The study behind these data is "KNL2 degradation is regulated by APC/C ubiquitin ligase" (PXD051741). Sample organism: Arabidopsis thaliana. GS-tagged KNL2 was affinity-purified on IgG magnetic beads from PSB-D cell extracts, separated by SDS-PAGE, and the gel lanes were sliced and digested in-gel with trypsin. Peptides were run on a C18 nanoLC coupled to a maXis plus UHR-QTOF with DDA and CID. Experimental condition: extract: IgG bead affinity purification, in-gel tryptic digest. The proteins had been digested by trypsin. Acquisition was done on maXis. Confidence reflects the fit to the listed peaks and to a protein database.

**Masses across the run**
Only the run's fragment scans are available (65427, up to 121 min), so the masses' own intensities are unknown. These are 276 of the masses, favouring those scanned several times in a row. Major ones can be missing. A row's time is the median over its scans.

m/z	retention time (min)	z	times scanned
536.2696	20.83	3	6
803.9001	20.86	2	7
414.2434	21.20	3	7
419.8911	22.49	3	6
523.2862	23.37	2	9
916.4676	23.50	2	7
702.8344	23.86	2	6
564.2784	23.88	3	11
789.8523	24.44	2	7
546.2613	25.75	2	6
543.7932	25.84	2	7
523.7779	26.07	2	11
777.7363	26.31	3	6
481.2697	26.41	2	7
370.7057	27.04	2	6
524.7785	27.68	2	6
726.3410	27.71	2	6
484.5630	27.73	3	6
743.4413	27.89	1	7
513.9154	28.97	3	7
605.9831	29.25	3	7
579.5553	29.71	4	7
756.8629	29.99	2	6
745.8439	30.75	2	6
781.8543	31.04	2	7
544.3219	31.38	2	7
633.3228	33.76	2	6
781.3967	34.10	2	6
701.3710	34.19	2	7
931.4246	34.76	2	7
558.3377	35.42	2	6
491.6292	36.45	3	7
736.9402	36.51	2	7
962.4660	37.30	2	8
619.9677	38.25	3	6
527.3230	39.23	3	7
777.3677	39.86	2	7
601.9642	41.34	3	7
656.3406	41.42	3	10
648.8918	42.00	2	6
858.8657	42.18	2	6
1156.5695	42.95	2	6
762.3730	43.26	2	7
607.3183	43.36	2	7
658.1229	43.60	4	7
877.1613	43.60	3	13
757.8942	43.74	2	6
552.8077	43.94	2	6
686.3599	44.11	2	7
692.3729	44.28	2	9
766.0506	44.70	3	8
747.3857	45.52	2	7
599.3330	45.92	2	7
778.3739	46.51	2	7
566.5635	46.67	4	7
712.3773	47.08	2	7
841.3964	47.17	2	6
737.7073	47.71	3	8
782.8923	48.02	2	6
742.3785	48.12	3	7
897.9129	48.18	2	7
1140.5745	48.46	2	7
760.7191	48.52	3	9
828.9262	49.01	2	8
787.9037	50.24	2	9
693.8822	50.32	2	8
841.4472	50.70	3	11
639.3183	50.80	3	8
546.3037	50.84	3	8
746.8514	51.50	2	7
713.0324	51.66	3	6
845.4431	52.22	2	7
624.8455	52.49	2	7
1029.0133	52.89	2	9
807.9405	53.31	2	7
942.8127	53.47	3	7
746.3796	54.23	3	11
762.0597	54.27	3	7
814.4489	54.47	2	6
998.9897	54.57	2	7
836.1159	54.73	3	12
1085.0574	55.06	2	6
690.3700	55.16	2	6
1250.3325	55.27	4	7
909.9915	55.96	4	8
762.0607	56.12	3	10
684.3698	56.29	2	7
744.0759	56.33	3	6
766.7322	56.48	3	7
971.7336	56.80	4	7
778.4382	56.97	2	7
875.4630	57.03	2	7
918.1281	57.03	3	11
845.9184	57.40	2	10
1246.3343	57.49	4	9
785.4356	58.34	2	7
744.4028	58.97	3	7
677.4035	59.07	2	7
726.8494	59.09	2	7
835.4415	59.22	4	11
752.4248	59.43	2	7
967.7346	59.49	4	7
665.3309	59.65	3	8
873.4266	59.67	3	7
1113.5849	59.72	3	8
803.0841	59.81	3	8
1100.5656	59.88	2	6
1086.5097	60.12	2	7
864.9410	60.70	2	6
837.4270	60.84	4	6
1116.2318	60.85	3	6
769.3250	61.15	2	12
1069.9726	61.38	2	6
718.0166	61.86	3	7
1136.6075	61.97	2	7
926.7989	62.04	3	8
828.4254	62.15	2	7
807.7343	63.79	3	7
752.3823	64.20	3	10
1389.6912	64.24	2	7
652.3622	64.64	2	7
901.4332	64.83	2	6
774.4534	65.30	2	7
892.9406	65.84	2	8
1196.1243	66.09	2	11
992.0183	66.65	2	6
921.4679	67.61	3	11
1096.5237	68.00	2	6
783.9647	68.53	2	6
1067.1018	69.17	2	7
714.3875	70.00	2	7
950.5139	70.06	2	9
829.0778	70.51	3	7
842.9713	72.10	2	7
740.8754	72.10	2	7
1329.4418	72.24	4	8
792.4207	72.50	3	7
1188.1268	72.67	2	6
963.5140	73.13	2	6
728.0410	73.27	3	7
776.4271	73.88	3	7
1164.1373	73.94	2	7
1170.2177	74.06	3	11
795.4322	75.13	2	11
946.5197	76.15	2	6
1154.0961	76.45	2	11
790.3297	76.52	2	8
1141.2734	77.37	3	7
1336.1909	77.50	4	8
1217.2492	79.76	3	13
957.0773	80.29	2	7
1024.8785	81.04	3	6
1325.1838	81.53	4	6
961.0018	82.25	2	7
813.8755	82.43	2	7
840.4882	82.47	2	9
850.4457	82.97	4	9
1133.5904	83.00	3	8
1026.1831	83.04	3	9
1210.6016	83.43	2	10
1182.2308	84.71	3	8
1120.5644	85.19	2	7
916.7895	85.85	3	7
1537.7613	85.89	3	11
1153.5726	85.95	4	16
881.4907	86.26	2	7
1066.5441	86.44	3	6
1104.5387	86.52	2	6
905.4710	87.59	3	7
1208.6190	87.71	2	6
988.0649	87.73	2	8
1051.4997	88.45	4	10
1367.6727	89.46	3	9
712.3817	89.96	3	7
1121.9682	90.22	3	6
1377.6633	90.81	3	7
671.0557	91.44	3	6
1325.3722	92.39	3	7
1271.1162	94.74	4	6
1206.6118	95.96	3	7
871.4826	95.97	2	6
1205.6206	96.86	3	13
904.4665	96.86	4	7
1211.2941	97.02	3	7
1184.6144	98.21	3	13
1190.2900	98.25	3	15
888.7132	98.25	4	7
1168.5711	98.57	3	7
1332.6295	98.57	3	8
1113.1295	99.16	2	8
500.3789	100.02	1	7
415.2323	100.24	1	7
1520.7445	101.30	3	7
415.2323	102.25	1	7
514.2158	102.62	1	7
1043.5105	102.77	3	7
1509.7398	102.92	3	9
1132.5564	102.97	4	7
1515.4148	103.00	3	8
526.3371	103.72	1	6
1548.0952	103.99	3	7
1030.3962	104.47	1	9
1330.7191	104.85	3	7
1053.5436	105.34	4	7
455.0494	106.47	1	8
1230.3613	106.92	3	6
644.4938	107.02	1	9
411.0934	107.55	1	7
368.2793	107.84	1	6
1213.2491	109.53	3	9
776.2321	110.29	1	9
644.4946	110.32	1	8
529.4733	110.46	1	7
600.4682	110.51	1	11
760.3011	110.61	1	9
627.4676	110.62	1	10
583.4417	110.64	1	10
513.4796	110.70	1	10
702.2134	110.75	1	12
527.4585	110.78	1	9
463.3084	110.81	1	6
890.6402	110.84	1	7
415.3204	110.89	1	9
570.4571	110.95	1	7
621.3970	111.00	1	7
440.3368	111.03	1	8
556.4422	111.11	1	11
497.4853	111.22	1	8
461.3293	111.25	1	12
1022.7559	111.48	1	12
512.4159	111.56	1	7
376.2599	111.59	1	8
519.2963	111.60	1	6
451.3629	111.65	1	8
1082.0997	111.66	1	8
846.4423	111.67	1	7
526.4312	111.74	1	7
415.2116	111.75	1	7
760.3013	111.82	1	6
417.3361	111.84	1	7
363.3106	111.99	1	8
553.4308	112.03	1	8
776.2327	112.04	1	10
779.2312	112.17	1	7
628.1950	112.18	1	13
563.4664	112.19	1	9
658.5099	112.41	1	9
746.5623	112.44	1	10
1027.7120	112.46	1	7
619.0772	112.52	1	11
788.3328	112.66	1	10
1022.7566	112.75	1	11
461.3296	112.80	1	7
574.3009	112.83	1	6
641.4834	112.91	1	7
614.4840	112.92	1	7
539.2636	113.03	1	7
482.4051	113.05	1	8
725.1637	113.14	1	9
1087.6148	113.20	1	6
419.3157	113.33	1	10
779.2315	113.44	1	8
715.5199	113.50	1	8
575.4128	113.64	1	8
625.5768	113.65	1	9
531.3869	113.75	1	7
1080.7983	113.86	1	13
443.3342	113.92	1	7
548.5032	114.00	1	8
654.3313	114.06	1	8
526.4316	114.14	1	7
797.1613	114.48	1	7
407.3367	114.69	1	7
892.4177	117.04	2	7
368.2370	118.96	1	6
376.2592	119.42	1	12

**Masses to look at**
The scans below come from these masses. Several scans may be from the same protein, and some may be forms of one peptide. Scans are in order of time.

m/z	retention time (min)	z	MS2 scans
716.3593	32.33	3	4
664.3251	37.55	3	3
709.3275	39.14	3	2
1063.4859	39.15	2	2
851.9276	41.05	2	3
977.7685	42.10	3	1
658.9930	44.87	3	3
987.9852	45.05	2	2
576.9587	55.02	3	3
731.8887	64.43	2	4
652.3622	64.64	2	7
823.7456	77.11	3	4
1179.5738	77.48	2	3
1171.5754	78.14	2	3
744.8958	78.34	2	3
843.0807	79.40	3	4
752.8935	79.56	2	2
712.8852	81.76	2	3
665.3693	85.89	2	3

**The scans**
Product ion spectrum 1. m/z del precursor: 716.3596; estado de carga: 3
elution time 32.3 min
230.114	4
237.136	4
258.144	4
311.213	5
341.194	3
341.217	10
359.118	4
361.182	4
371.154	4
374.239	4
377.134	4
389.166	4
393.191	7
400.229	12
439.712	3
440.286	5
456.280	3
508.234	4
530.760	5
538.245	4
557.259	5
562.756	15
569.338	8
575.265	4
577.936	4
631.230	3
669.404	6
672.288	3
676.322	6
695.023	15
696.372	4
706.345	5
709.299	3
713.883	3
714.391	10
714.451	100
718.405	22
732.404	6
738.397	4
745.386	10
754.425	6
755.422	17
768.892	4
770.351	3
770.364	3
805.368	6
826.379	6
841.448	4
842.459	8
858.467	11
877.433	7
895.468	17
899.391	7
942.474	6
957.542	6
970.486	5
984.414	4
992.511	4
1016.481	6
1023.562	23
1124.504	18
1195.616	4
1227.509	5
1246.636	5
What it could be: {"RVEAIYYKPQEVYDAM[Oxidation]R": "probable, 90%"}
Assigned peaks:
  1023.562 b8
  1124.504 y9
  895.468 b7
  695.023 prec-CH4SO 3+
  562.756 y9 2+
  714.391 b6-H2O
  569.338 b5
  899.391 y7
  393.191 y3
  732.404 b6
  530.760 y9-CH4SO 2+
  770.351 y6

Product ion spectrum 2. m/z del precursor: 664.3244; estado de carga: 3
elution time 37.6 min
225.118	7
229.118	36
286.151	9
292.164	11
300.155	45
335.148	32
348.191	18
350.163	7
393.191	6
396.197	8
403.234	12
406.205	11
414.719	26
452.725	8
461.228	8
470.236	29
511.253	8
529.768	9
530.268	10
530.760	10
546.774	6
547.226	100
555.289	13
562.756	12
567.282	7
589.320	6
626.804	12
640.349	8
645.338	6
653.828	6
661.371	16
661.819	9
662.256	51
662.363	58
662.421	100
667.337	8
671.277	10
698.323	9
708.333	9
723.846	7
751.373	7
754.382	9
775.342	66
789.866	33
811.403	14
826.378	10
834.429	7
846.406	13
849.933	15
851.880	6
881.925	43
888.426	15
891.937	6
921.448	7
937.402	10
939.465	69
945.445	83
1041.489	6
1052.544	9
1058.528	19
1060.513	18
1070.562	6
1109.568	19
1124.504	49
Relative to scan 1, the neutral mass is about 156.11 Da lighter. Shared peaks include scan 1's y3, y9 and y9 2+.
What it could be: {"VEAIYYKPQEVYDAM[Oxidation]R": "secure, 99%"}
Assigned peaks:
  1124.504 y9
  300.155 b3
  881.925 y14 2+
  229.118 b2
  789.866 y12 2+
  348.191 internal AIY
  846.406 y13 2+
  626.804 y10 2+
  562.756 y9 2+
  671.277 y5
  708.333 y11 2+
  511.253 internal AIYY
  393.191 y3

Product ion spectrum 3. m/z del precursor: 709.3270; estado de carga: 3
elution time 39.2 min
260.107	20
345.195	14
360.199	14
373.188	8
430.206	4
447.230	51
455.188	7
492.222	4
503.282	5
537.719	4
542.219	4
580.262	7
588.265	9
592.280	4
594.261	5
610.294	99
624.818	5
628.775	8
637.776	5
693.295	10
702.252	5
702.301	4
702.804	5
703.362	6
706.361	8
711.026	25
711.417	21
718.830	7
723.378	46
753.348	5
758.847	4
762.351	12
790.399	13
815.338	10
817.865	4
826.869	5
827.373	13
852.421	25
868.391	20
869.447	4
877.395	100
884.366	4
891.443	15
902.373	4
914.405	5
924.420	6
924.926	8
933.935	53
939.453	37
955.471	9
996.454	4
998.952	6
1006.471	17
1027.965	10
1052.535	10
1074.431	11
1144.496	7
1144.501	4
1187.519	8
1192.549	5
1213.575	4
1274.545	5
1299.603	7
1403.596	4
What it could be: {"AGMITESHSC[Carbamidomethyl]LSELYSGQR": "secure, 99%"}
Assigned peaks:
  877.395 y15 2+
  610.294 y5
  933.935 y16 2+
  447.230 y4
  723.378 y6
  939.453 y8
  852.421 y7
  260.107 b3
  868.391 y15-H2O 2+
  345.195 a4
  360.199 y3
  827.373 b8
  762.351 y13 2+
  1074.431 b10
  1052.535 y9
  1027.965 y18 2+
  693.295 b13-H2O 2+
  924.926 y16-H2O 2+
  373.188 b4
  628.775 b12-H2O 2+
  1187.519 b11
  706.361 y6-NH3
  1299.603 y11
  718.830 y12 2+
  455.188 internal TESH
  637.776 b12 2+
  1274.545 b12
  826.869 y14 2+
  753.348 y13-H2O 2+
  914.405 b9
  702.804 b13 2+ isotope
  594.261 b11 2+
  537.719 b10 2+
  758.847 b14 2+
  1403.596 b13
  702.301 b13 2+
  592.280 y5-H2O
  817.865 y14-H2O 2+
  430.206 y4-NH3

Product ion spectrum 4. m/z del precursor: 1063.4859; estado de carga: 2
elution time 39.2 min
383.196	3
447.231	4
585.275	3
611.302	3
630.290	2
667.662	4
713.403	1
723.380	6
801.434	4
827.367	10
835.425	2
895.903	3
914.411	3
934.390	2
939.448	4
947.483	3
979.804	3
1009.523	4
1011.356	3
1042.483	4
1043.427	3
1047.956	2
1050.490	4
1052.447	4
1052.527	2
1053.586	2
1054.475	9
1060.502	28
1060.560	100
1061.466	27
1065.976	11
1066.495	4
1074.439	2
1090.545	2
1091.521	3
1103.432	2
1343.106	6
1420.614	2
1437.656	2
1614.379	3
Same neutral mass as scan 3, at another charge and at about the same time. Recurring here: scan 3's b8, b9, b10, y4, y6, y8 and y9.
What it could be: {"AGMITESHSC[Carbamidomethyl]LSELYSGQR": "probable, 90%"}
Assigned peaks:
  827.367 b8
  1054.475 prec-H2O 2+
  723.380 y6
  939.448 y8
  447.231 y4
  914.411 b9
  585.275 b6-H2O
  1052.527 y9
  1074.439 b10

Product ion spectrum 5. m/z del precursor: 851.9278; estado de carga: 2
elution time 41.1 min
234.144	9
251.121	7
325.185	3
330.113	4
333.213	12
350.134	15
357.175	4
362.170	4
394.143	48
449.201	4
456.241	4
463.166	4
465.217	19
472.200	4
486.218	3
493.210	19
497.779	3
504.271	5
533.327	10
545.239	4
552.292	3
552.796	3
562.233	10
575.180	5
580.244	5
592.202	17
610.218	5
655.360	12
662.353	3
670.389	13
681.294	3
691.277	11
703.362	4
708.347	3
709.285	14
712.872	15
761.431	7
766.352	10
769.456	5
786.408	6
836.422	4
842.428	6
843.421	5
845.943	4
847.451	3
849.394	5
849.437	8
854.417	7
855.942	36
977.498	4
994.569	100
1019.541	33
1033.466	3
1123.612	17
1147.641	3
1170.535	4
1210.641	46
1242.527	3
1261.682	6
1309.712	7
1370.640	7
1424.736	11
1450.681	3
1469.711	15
What it could be: {"MFDVSEPQVHSIVSK": "secure, 99%"}
Assigned peaks:
  994.569 y9
  394.143 b3
  1210.641 y11
  465.217 a4
  493.210 b4
  1123.612 y10
  712.872 y13 2+
  1469.711 b13
  709.285 b6
  670.389 y6
  333.213 y3
  655.360 y12 2+
  1424.736 y13
  691.277 b6-H2O
  562.233 b5-H2O
  533.327 y5
  234.144 y2
  251.121 a2
  1370.640 b12
  1309.712 y12
  786.408 y14 2+
  580.244 b5
  843.421 prec-NH3 2+
  769.456 y7
  362.170 internal FDV
  1170.535 b10
  449.201 internal FDVS
  1033.466 b9
  325.185 internal PQV
  681.294 a6

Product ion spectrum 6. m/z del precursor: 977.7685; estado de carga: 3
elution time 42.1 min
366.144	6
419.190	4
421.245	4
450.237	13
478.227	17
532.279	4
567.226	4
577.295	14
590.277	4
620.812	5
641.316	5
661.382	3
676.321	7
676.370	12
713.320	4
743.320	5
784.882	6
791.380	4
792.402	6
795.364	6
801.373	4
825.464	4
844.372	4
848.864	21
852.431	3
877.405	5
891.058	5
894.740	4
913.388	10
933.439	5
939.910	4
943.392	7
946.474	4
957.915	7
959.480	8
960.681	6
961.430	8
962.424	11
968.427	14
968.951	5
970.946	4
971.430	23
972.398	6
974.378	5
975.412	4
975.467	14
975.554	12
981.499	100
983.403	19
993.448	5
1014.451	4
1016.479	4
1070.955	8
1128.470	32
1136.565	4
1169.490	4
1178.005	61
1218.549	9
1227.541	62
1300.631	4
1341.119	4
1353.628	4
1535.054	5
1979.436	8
What it could be: {"YSNIVVDDTVEPDEN[Deamidated]ETSKPTDYDGK": "favoured, 75%"}
Assigned peaks:
  1227.541 y22 2+
  1178.005 y21 2+
  1128.470 y20 2+
  848.864 y15 2+
  478.227 b4
  577.295 b5
  450.237 a4
  676.370 b6
  913.388 y16 2+
  1218.549 b11-NH3
  1070.955 y19 2+
  795.364 y7
  993.448 y9-NH3
  1169.490 y21-NH3 2+
  1341.119 y24 2+
  791.380 b7

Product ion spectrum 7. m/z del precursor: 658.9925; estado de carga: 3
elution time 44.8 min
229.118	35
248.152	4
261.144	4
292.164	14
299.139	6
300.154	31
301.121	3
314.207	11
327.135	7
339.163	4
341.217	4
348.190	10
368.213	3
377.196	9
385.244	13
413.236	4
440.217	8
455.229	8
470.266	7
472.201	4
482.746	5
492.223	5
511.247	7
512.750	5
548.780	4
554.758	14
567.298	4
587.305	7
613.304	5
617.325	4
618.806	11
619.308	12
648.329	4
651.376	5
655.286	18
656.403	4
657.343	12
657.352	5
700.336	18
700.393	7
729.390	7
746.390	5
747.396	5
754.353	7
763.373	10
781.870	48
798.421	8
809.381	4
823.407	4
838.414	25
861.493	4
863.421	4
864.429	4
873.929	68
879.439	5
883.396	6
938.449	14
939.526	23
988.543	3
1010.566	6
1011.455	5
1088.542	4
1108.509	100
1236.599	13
Compared with scan 2, the neutral mass is about 16.00 Da lighter. Shared peaks include that scan's b2 and b3. Moved by the same mass, divided by the ion's charge: that scan's y3 to 377.196, y5 to 655.286, y9 to 1108.509, y9 2+ to 554.758, y10 2+ to 618.806.
What it could be: {"VEAIYYKPQEVYDAMR": "secure, 99%"}
Assigned peaks:
  1108.509 y9
  873.929 y14 2+
  781.870 y12 2+
  229.118 b2
  300.154 b3
  838.414 y13 2+
  700.336 y11 2+
  655.286 y5
  938.449 y15 2+
  292.164 internal YK
  554.758 y9 2+
  1236.599 y10
  385.244 a4
  619.308 y10 2+ isotope
  618.806 y10 2+
  348.190 internal AIY
  377.196 y3
  440.217 internal IYY
  455.229 internal YYK
  327.135 internal YY
  754.353 y6
  883.396 y7
  299.139 internal YY-CO
  1011.455 y8
  492.223 y4
  413.236 b4

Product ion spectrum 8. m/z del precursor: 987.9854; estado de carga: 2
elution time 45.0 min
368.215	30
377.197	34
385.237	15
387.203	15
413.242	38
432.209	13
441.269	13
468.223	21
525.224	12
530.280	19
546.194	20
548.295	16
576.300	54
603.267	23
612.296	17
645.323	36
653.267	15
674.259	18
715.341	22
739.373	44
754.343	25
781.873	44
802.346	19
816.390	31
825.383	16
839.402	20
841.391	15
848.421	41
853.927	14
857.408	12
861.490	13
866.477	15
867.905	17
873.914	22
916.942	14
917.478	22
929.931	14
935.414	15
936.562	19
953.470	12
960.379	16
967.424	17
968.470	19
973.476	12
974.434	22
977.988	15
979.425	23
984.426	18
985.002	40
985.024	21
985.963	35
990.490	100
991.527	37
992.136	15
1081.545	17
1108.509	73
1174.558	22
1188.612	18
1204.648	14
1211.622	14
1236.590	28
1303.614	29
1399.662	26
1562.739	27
The same neutral mass as scan 7, in a different charge state and at about the same time. The peaks in common include that scan's b4, y3, y6, y9, y10, y12 2+ and y14 2+.
What it could be: {"VEAIYYKPQEVYDAMR": "probable, 90%"}
Assigned peaks:
  1108.509 y9
  576.300 b5
  781.873 y12 2+
  739.373 b6
  413.242 b4
  377.197 y3
  1236.590 y10
  1562.739 y12
  1399.662 y11
  754.343 y6
  873.914 y14 2+
  929.931 y15-NH3 2+

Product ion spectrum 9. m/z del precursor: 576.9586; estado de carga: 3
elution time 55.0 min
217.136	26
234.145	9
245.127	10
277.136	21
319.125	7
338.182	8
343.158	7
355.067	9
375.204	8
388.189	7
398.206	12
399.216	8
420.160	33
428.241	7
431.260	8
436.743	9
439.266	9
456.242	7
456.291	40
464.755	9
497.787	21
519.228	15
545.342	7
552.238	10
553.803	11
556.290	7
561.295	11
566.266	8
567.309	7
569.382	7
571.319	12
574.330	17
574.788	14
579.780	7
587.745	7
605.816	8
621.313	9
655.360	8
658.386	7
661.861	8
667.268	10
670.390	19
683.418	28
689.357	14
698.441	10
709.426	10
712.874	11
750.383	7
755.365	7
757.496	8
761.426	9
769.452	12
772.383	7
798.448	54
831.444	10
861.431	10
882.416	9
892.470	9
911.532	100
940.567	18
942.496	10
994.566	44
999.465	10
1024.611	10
Compared with scan 5, the neutral mass is about 26.01 Da heavier. Recurring here: that scan's y2, y6, y7, y9, y12 2+ and y13 2+. Moved by the same mass: scan 5's b3 to 420.160, b4 to 519.228.
What it could be: {"[Delta:H(2)C(2)]-MFDVSEPQVHSIVSK": "probable, 85%"}
Assigned peaks:
  994.566 y9
  420.160 b3
  277.136 a2
  497.787 y9 2+
  670.390 y6
  519.228 b4
  769.452 y7
  712.874 y13 2+
  234.145 y2
  338.182 internal HSI
  655.360 y12 2+

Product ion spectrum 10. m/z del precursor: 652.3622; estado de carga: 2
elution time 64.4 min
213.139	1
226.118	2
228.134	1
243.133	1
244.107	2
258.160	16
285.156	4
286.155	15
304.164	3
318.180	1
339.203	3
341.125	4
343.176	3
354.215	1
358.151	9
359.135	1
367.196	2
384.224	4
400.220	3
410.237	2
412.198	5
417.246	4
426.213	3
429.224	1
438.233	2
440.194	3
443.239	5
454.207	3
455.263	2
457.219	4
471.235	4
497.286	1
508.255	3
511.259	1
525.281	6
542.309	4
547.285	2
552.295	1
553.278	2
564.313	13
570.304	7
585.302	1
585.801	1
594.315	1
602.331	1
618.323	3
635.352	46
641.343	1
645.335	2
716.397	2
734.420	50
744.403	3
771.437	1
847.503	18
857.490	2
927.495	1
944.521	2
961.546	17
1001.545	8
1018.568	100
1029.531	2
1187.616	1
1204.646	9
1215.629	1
What it could be: {"VWGNLVAFLER": "secure, 99%"}
Assigned peaks:
  1018.568 y9
  734.420 y6
  635.352 y5
  847.503 y7
  961.546 y8
  258.160 a2
  286.155 b2
  564.313 y4
  358.151 internal WGN
  1204.646 y10
  1001.545 y9-NH3
  570.304 b5
  417.246 y3
  457.219 b4
  285.156 internal GNL
  384.224 internal GNLV
  542.309 a5
  471.235 internal WGNL
  343.176 b3
  440.194 b4-NH3
  400.220 y3-NH3
  618.323 y5-NH3
  304.164 y2
  553.278 b5-NH3
  944.521 y8-NH3
  244.107 internal WG
  547.285 y4-NH3
  318.180 y5 2+
  429.224 a4
  594.315 y10-NH3 2+
  228.134 internal NL
  243.133 internal LE
  1187.616 y10-NH3
  552.295 b5-H2O

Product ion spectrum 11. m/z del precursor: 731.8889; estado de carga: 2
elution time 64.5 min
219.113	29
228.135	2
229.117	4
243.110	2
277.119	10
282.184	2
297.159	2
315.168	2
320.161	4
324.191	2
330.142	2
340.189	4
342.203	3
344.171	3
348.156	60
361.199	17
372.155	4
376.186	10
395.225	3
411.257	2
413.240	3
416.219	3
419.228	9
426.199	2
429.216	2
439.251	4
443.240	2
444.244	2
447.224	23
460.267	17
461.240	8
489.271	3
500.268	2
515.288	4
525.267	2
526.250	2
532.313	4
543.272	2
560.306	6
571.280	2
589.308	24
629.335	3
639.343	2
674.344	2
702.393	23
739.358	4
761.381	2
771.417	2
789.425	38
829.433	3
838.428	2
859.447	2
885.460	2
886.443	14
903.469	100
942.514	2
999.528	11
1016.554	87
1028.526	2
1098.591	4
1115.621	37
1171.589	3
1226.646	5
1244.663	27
What it could be: {"AFEVLNSLEVWR": "secure, 99%"}
Assigned peaks:
  903.469 y7
  1016.554 y8
  348.156 b3
  789.425 y6
  1115.621 y9
  219.113 b2
  1244.663 y10
  589.308 y4
  702.393 y5
  447.224 b4
  460.267 y3
  361.199 y2
  886.443 y7-NH3
  999.528 y8-NH3
  376.186 internal FEV
  277.119 internal FE
  419.228 a4
  560.306 b5
  1226.646 y10-H2O
  532.313 a5
  320.161 a3
  1098.591 y9-NH3
  229.117 internal EV
  344.171 y2-NH3
  342.203 internal EVL
  489.271 internal FEVL
  771.417 y6-H2O
  674.344 b6
  885.460 y7-H2O
  761.381 b7
  228.135 internal LN
  324.191 internal EVL-H2O
  429.216 b4-H2O
  330.142 b3-H2O
  443.240 y3-NH3
  315.168 internal LNS
  500.268 y8-NH3 2+

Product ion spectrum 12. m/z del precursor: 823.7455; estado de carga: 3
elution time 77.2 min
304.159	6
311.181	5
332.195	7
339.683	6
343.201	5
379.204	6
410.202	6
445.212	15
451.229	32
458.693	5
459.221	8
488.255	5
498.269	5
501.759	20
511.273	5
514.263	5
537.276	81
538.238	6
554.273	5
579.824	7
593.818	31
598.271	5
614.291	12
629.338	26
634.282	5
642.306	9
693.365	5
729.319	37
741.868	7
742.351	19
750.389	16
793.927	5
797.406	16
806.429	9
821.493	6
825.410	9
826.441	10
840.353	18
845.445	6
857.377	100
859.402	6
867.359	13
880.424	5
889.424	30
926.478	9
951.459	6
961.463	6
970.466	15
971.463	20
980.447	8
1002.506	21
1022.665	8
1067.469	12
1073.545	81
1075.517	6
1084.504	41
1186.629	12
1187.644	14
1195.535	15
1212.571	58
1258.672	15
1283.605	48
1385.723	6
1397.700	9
What it could be: {"LRDEPMFLALAQNIQDYFER": "secure, 99%"}
Assigned peaks:
  857.377 y6
  537.276 b9 2+
  1073.545 b9
  1212.571 y9
  1283.605 y10
  1084.504 y8
  729.319 y5
  451.229 y3
  593.818 b10 2+
  889.424 b7
  629.338 b11 2+
  1002.506 b8
  501.759 b8 2+
  742.351 b6
  840.353 y6-NH3
  750.389 b13 2+
  1195.535 y9-NH3
  445.212 b7 2+
  970.466 y7
  1186.629 b10
  614.291 y4
  1067.469 y8-NH3
  642.306 y10 2+
  741.868 b13-NH3 2+
  332.195 internal FLA
  1385.723 b12
  304.159 y2
  598.271 y9-NH3 2+
  514.263 b4
  693.365 b12 2+

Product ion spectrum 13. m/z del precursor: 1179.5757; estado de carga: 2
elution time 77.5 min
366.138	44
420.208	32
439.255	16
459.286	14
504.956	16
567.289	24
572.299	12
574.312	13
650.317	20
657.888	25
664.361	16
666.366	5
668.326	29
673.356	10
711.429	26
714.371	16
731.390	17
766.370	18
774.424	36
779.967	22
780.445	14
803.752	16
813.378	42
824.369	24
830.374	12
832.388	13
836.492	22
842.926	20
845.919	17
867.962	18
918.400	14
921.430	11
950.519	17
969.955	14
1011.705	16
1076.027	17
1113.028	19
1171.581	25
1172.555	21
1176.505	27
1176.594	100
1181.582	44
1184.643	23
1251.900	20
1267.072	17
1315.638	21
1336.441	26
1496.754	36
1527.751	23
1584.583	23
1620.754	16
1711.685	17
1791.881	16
What it could be: {"[Acetyl]-TYLFTYSSSYESLSLDQLAK": "uncertain, 40%"}
Assigned peaks:
  813.378 b6-H2O
  774.424 y7
  420.208 b3
  668.326 b5
  567.289 b4
  1527.751 y14
  650.317 b5-H2O
  845.919 y15 2+
  1791.881 y16
  918.400 b7
  969.955 y17 2+
  459.286 y4
  574.312 y5

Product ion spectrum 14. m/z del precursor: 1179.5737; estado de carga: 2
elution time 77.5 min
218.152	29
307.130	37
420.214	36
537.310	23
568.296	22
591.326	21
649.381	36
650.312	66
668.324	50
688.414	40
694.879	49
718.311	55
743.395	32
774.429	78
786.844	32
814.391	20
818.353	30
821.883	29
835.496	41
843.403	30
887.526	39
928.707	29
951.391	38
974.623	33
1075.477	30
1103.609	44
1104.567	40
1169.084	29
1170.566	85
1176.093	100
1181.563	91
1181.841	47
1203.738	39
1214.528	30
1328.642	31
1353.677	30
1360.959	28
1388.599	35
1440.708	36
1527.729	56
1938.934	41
What it could be: {"[Acetyl]-TYLFTYSSSYESLSLDQLAK": "probable, 85%"}
Assigned peaks:
  1170.566 prec-H2O 2+
  774.429 y7
  650.312 b5-H2O
  1527.729 y14
  668.324 b5
  1103.609 y10
  1938.934 y17
  887.526 y8
  307.130 b2
  420.214 b3
  1440.708 y13
  1353.677 y12
  218.152 y2

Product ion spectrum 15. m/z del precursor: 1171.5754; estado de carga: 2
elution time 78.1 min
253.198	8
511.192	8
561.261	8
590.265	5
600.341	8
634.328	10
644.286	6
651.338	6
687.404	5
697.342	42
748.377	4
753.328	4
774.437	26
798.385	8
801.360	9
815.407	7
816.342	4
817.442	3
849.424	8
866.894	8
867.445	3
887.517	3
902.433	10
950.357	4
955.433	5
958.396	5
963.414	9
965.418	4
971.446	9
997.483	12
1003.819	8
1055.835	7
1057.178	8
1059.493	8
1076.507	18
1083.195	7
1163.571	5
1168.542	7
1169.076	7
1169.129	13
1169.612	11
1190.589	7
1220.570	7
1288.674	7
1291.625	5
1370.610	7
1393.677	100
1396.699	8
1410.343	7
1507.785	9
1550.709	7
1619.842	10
What it could be: {"[Delta:H(2)C(2)]-TYLFTYSSSYESLSLDQLAK": "uncertain, 40%"}
Assigned peaks:
  774.437 y7
  1076.507 b9
  634.328 b5-H2O
  902.433 b7
  971.446 b8-H2O
  815.407 b6
  1550.709 b13-H2O
  687.404 y6
  887.517 y8

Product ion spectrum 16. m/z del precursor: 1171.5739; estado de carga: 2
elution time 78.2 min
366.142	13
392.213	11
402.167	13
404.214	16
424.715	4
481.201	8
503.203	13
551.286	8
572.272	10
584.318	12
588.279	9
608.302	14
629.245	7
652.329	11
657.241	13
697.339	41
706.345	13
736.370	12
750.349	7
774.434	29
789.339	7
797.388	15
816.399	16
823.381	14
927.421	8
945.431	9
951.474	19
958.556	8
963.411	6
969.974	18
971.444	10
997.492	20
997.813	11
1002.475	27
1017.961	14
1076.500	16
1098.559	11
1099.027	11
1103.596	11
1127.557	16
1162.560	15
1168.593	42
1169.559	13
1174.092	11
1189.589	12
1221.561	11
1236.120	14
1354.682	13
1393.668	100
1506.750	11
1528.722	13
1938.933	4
What it could be: {"[Delta:H(2)C(2)]-TYLFTYSSSYESLSLDQLAK": "uncertain, 40%"}
Assigned peaks:
  774.434 y7
  969.974 y17 2+
  1076.500 b9
  404.214 b3
  797.388 b6-H2O
  1162.560 prec-H2O 2+
  1099.027 y19-H2O 2+
  652.329 b5
  1221.561 b10-H2O
  1103.596 y10
  971.444 b8-H2O
  551.286 b4
  1938.933 y17

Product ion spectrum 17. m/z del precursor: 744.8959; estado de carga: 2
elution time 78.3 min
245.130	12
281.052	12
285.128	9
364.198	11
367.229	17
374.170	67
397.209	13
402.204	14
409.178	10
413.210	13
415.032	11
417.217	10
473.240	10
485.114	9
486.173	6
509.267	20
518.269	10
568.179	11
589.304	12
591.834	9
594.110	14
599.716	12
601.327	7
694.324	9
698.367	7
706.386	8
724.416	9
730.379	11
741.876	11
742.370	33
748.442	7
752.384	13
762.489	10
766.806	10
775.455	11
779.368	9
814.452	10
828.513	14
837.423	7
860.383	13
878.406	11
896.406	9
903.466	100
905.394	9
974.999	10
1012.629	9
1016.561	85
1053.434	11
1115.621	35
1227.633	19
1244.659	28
What it could be: {"[Delta:H(2)C(2)]-AFEVLNSLEVWR": "uncertain, 40%"}
Assigned peaks:
  903.466 y7
  1016.561 y8
  374.170 b3
  1115.621 y9
  1244.659 y10
  1227.633 y10-NH3
  245.130 b2
  589.304 y4
  473.240 b4

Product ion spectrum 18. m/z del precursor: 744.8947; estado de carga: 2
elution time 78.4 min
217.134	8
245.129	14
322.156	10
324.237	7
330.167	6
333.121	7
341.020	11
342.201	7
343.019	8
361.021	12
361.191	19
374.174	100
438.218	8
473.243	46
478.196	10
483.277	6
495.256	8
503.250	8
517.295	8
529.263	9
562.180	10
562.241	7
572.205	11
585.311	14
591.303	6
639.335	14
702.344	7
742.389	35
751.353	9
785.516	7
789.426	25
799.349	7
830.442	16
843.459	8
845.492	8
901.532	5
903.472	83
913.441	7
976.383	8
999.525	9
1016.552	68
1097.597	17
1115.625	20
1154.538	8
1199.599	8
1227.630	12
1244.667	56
Relative to scan 11, this peptide measures about 26.01 Da heavier. Shared peaks include scan 11's y6, y7, y8, y9 and y10. Moved by the same mass: scan 11's b2 to 245.129, b3 to 374.174, b4 to 473.243.
What it could be: {"[Delta:H(2)C(2)]-AFEVLNSLEVWR": "probable, 85%"}
Assigned peaks:
  374.174 b3
  903.472 y7
  1016.552 y8
  1244.667 y10
  473.243 b4
  789.426 y6
  1115.625 y9
  245.129 b2
  1227.630 y10-NH3
  999.525 y8-NH3
  217.134 a2
  342.201 internal EVL
  330.167 internal SLE

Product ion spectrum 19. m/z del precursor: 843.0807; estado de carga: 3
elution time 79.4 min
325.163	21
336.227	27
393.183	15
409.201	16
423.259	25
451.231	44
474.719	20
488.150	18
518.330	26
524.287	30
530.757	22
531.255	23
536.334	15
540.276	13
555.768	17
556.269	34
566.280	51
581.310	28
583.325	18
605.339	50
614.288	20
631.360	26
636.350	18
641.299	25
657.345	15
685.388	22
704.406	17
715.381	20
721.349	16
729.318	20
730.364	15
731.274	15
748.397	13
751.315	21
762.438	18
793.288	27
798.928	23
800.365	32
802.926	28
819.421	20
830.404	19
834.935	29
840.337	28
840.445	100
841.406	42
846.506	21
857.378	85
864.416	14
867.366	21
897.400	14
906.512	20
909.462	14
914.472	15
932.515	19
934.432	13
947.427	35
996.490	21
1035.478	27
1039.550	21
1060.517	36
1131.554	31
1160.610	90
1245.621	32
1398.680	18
What it could be: {"[Acetyl]-LRDEPM[Oxidation]FLALAQNIQDYFER": "outside chance, 35%"}
Assigned peaks:
  857.378 y6
  566.280 b9 2+
  451.231 y3
  1060.517 b8
  947.427 b7
  556.269 b4
  800.365 b6
  1131.554 b9
  840.337 y6-NH3
  531.255 b8 2+ isotope
  530.757 b8 2+
  729.318 y5
  614.288 y4

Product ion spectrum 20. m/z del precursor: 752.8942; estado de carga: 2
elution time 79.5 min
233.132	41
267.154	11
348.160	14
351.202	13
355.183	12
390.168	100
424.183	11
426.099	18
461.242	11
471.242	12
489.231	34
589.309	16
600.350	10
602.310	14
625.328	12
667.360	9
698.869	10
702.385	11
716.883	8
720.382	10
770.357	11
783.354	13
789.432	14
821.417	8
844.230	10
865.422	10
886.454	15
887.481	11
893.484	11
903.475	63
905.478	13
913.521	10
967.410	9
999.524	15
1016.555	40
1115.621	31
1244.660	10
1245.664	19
Compared with scan 11, this peptide measures about 42.01 Da heavier. Shared peaks include that scan's y4, y5, y6, y7, y8, y9 and y10. Shifted by that mass: scan 11's b3 to 390.168, b4 to 489.231, b5 to 602.310.
What it could be: {"[Acetyl]-AFEVLNSLEVWR": "probable, 85%"}
Assigned peaks:
  390.168 b3
  903.475 y7
  233.132 a2
  1016.555 y8
  489.231 b4
  1115.621 y9
  589.309 y4
  999.524 y8-NH3
  886.454 y7-NH3
  602.310 b5
  789.432 y6
  461.242 a4
  702.385 y5
  1244.660 y10

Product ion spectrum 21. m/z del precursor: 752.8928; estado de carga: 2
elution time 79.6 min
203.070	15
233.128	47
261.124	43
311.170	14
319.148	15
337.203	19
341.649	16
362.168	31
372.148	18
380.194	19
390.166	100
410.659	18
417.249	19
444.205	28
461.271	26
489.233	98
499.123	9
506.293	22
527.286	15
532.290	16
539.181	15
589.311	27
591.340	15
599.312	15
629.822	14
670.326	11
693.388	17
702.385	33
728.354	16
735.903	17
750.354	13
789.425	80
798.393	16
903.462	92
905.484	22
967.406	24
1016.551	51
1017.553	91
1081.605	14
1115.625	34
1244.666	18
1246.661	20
The same precursor as scan 20 and at about the same time. Recurring here: that scan's b4, y4, y5, y6, y7, y8, y9 and y10.
What it could be: {"[Acetyl]-AFEVLNSLEVWR": "probable, 85%"}
Assigned peaks:
  390.166 b3
  489.233 b4
  903.462 y7
  789.425 y6
  1016.551 y8
  233.128 a2
  261.124 b2
  1115.625 y9
  702.385 y5
  362.168 a3
  589.311 y4
  1244.666 y10

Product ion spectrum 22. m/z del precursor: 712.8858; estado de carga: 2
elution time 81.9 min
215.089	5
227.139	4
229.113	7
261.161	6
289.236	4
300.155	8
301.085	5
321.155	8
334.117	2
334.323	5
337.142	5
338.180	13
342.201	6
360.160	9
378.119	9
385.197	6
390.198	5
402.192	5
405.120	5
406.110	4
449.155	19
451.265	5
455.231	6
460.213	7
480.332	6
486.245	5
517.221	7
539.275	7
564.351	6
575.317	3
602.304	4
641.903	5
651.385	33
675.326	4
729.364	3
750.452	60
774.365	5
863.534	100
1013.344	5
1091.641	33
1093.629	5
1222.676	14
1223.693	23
What it could be: {"AMMDILVSLIYR": "secure, 99%"}
Assigned peaks:
  863.534 y7
  750.452 y6
  651.385 y5
  1091.641 y9
  449.155 b4
  1222.676 y10
  338.180 y2
  360.160 internal MDI
  321.155 y2-NH3
  564.351 y4
  342.201 internal DIL
  451.265 y3
  675.326 b6

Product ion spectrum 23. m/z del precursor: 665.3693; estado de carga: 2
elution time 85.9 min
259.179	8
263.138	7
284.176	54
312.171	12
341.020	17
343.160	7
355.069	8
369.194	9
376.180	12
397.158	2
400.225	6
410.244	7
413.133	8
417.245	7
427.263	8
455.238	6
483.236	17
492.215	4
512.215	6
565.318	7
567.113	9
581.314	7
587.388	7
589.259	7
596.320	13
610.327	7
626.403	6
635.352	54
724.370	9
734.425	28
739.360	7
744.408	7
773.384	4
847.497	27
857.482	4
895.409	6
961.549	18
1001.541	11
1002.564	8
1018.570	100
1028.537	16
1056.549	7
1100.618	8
Against scan 10, this peptide measures about 26.01 Da heavier. Shared peaks include that scan's y3, y5, y6, y7, y8 and y9. Shifted by that mass: that scan's b2 to 312.171, b3 to 369.194, b4 to 483.236, b5 to 596.320.
What it could be: {"[Delta:H(2)C(2)]-VWGNLVAFLER": "probable, 85%"}
Assigned peaks:
  1018.570 y9
  635.352 y5
  284.176 a2
  734.425 y6
  847.497 y7
  961.549 y8
  483.236 b4
  596.320 b5
  312.171 b2
  1001.541 y9-NH3
  369.194 b3
  417.245 y3
  455.238 a4

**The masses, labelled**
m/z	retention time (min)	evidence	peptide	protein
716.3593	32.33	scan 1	RVEAIYYKPQEVYDAM[Oxidation]R	TIF3C1
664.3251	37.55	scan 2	VEAIYYKPQEVYDAM[Oxidation]R	TIF3C1
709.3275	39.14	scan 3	AGMITESHSC[Carbamidomethyl]LSELYSGQR	TIF3C1
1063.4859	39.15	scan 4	AGMITESHSC[Carbamidomethyl]LSELYSGQR	TIF3C1
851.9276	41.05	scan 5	MFDVSEPQVHSIVSK	TIF3C1
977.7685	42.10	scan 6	YSNIVVDDTVEPDEN[Deamidated]ETSKPTDYDGK (uncertain)	TIF3C1, if the peptide is right
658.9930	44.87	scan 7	VEAIYYKPQEVYDAMR	TIF3C1
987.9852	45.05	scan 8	VEAIYYKPQEVYDAMR	TIF3C1
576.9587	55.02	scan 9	[Delta:H(2)C(2)]-MFDVSEPQVHSIVSK	TIF3C1
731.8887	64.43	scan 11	AFEVLNSLEVWR	TIF3C1
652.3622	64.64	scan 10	VWGNLVAFLER	TIF3C1
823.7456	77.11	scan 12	LRDEPMFLALAQNIQDYFER	TIF3C1
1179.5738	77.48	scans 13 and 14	[Acetyl]-TYLFTYSSSYESLSLDQLAK	TIF3C1
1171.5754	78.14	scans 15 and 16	[Delta:H(2)C(2)]-TYLFTYSSSYESLSLDQLAK (only a guess)	TIF3C1, if the peptide is right
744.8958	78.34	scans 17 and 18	[Delta:H(2)C(2)]-AFEVLNSLEVWR	TIF3C1
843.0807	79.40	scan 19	[Acetyl]-LRDEPM[Oxidation]FLALAQNIQDYFER (only a guess)	TIF3C1, if the peptide is right
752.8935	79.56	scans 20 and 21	[Acetyl]-AFEVLNSLEVWR	TIF3C1
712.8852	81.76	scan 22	AMMDILVSLIYR	TIF3C1
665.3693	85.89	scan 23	[Delta:H(2)C(2)]-VWGNLVAFLER	TIF3C1

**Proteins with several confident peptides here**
- Scans 1, 2, 3, 4, 5, 7, 8, 9, 10, 11, 12, 14, 18, 20, 21, 22 and 23: 9 peptides of Eukaryotic translation initiation factor 3 subunit C (TIF3C1, O49160). These scans cover residues 352-362, 385-404, 418-434, 478-489, 554-572, 683-694 and 717-751 of its 900 residues. Scans 6, 13, 15, 16, 17 and 19 may belong here too.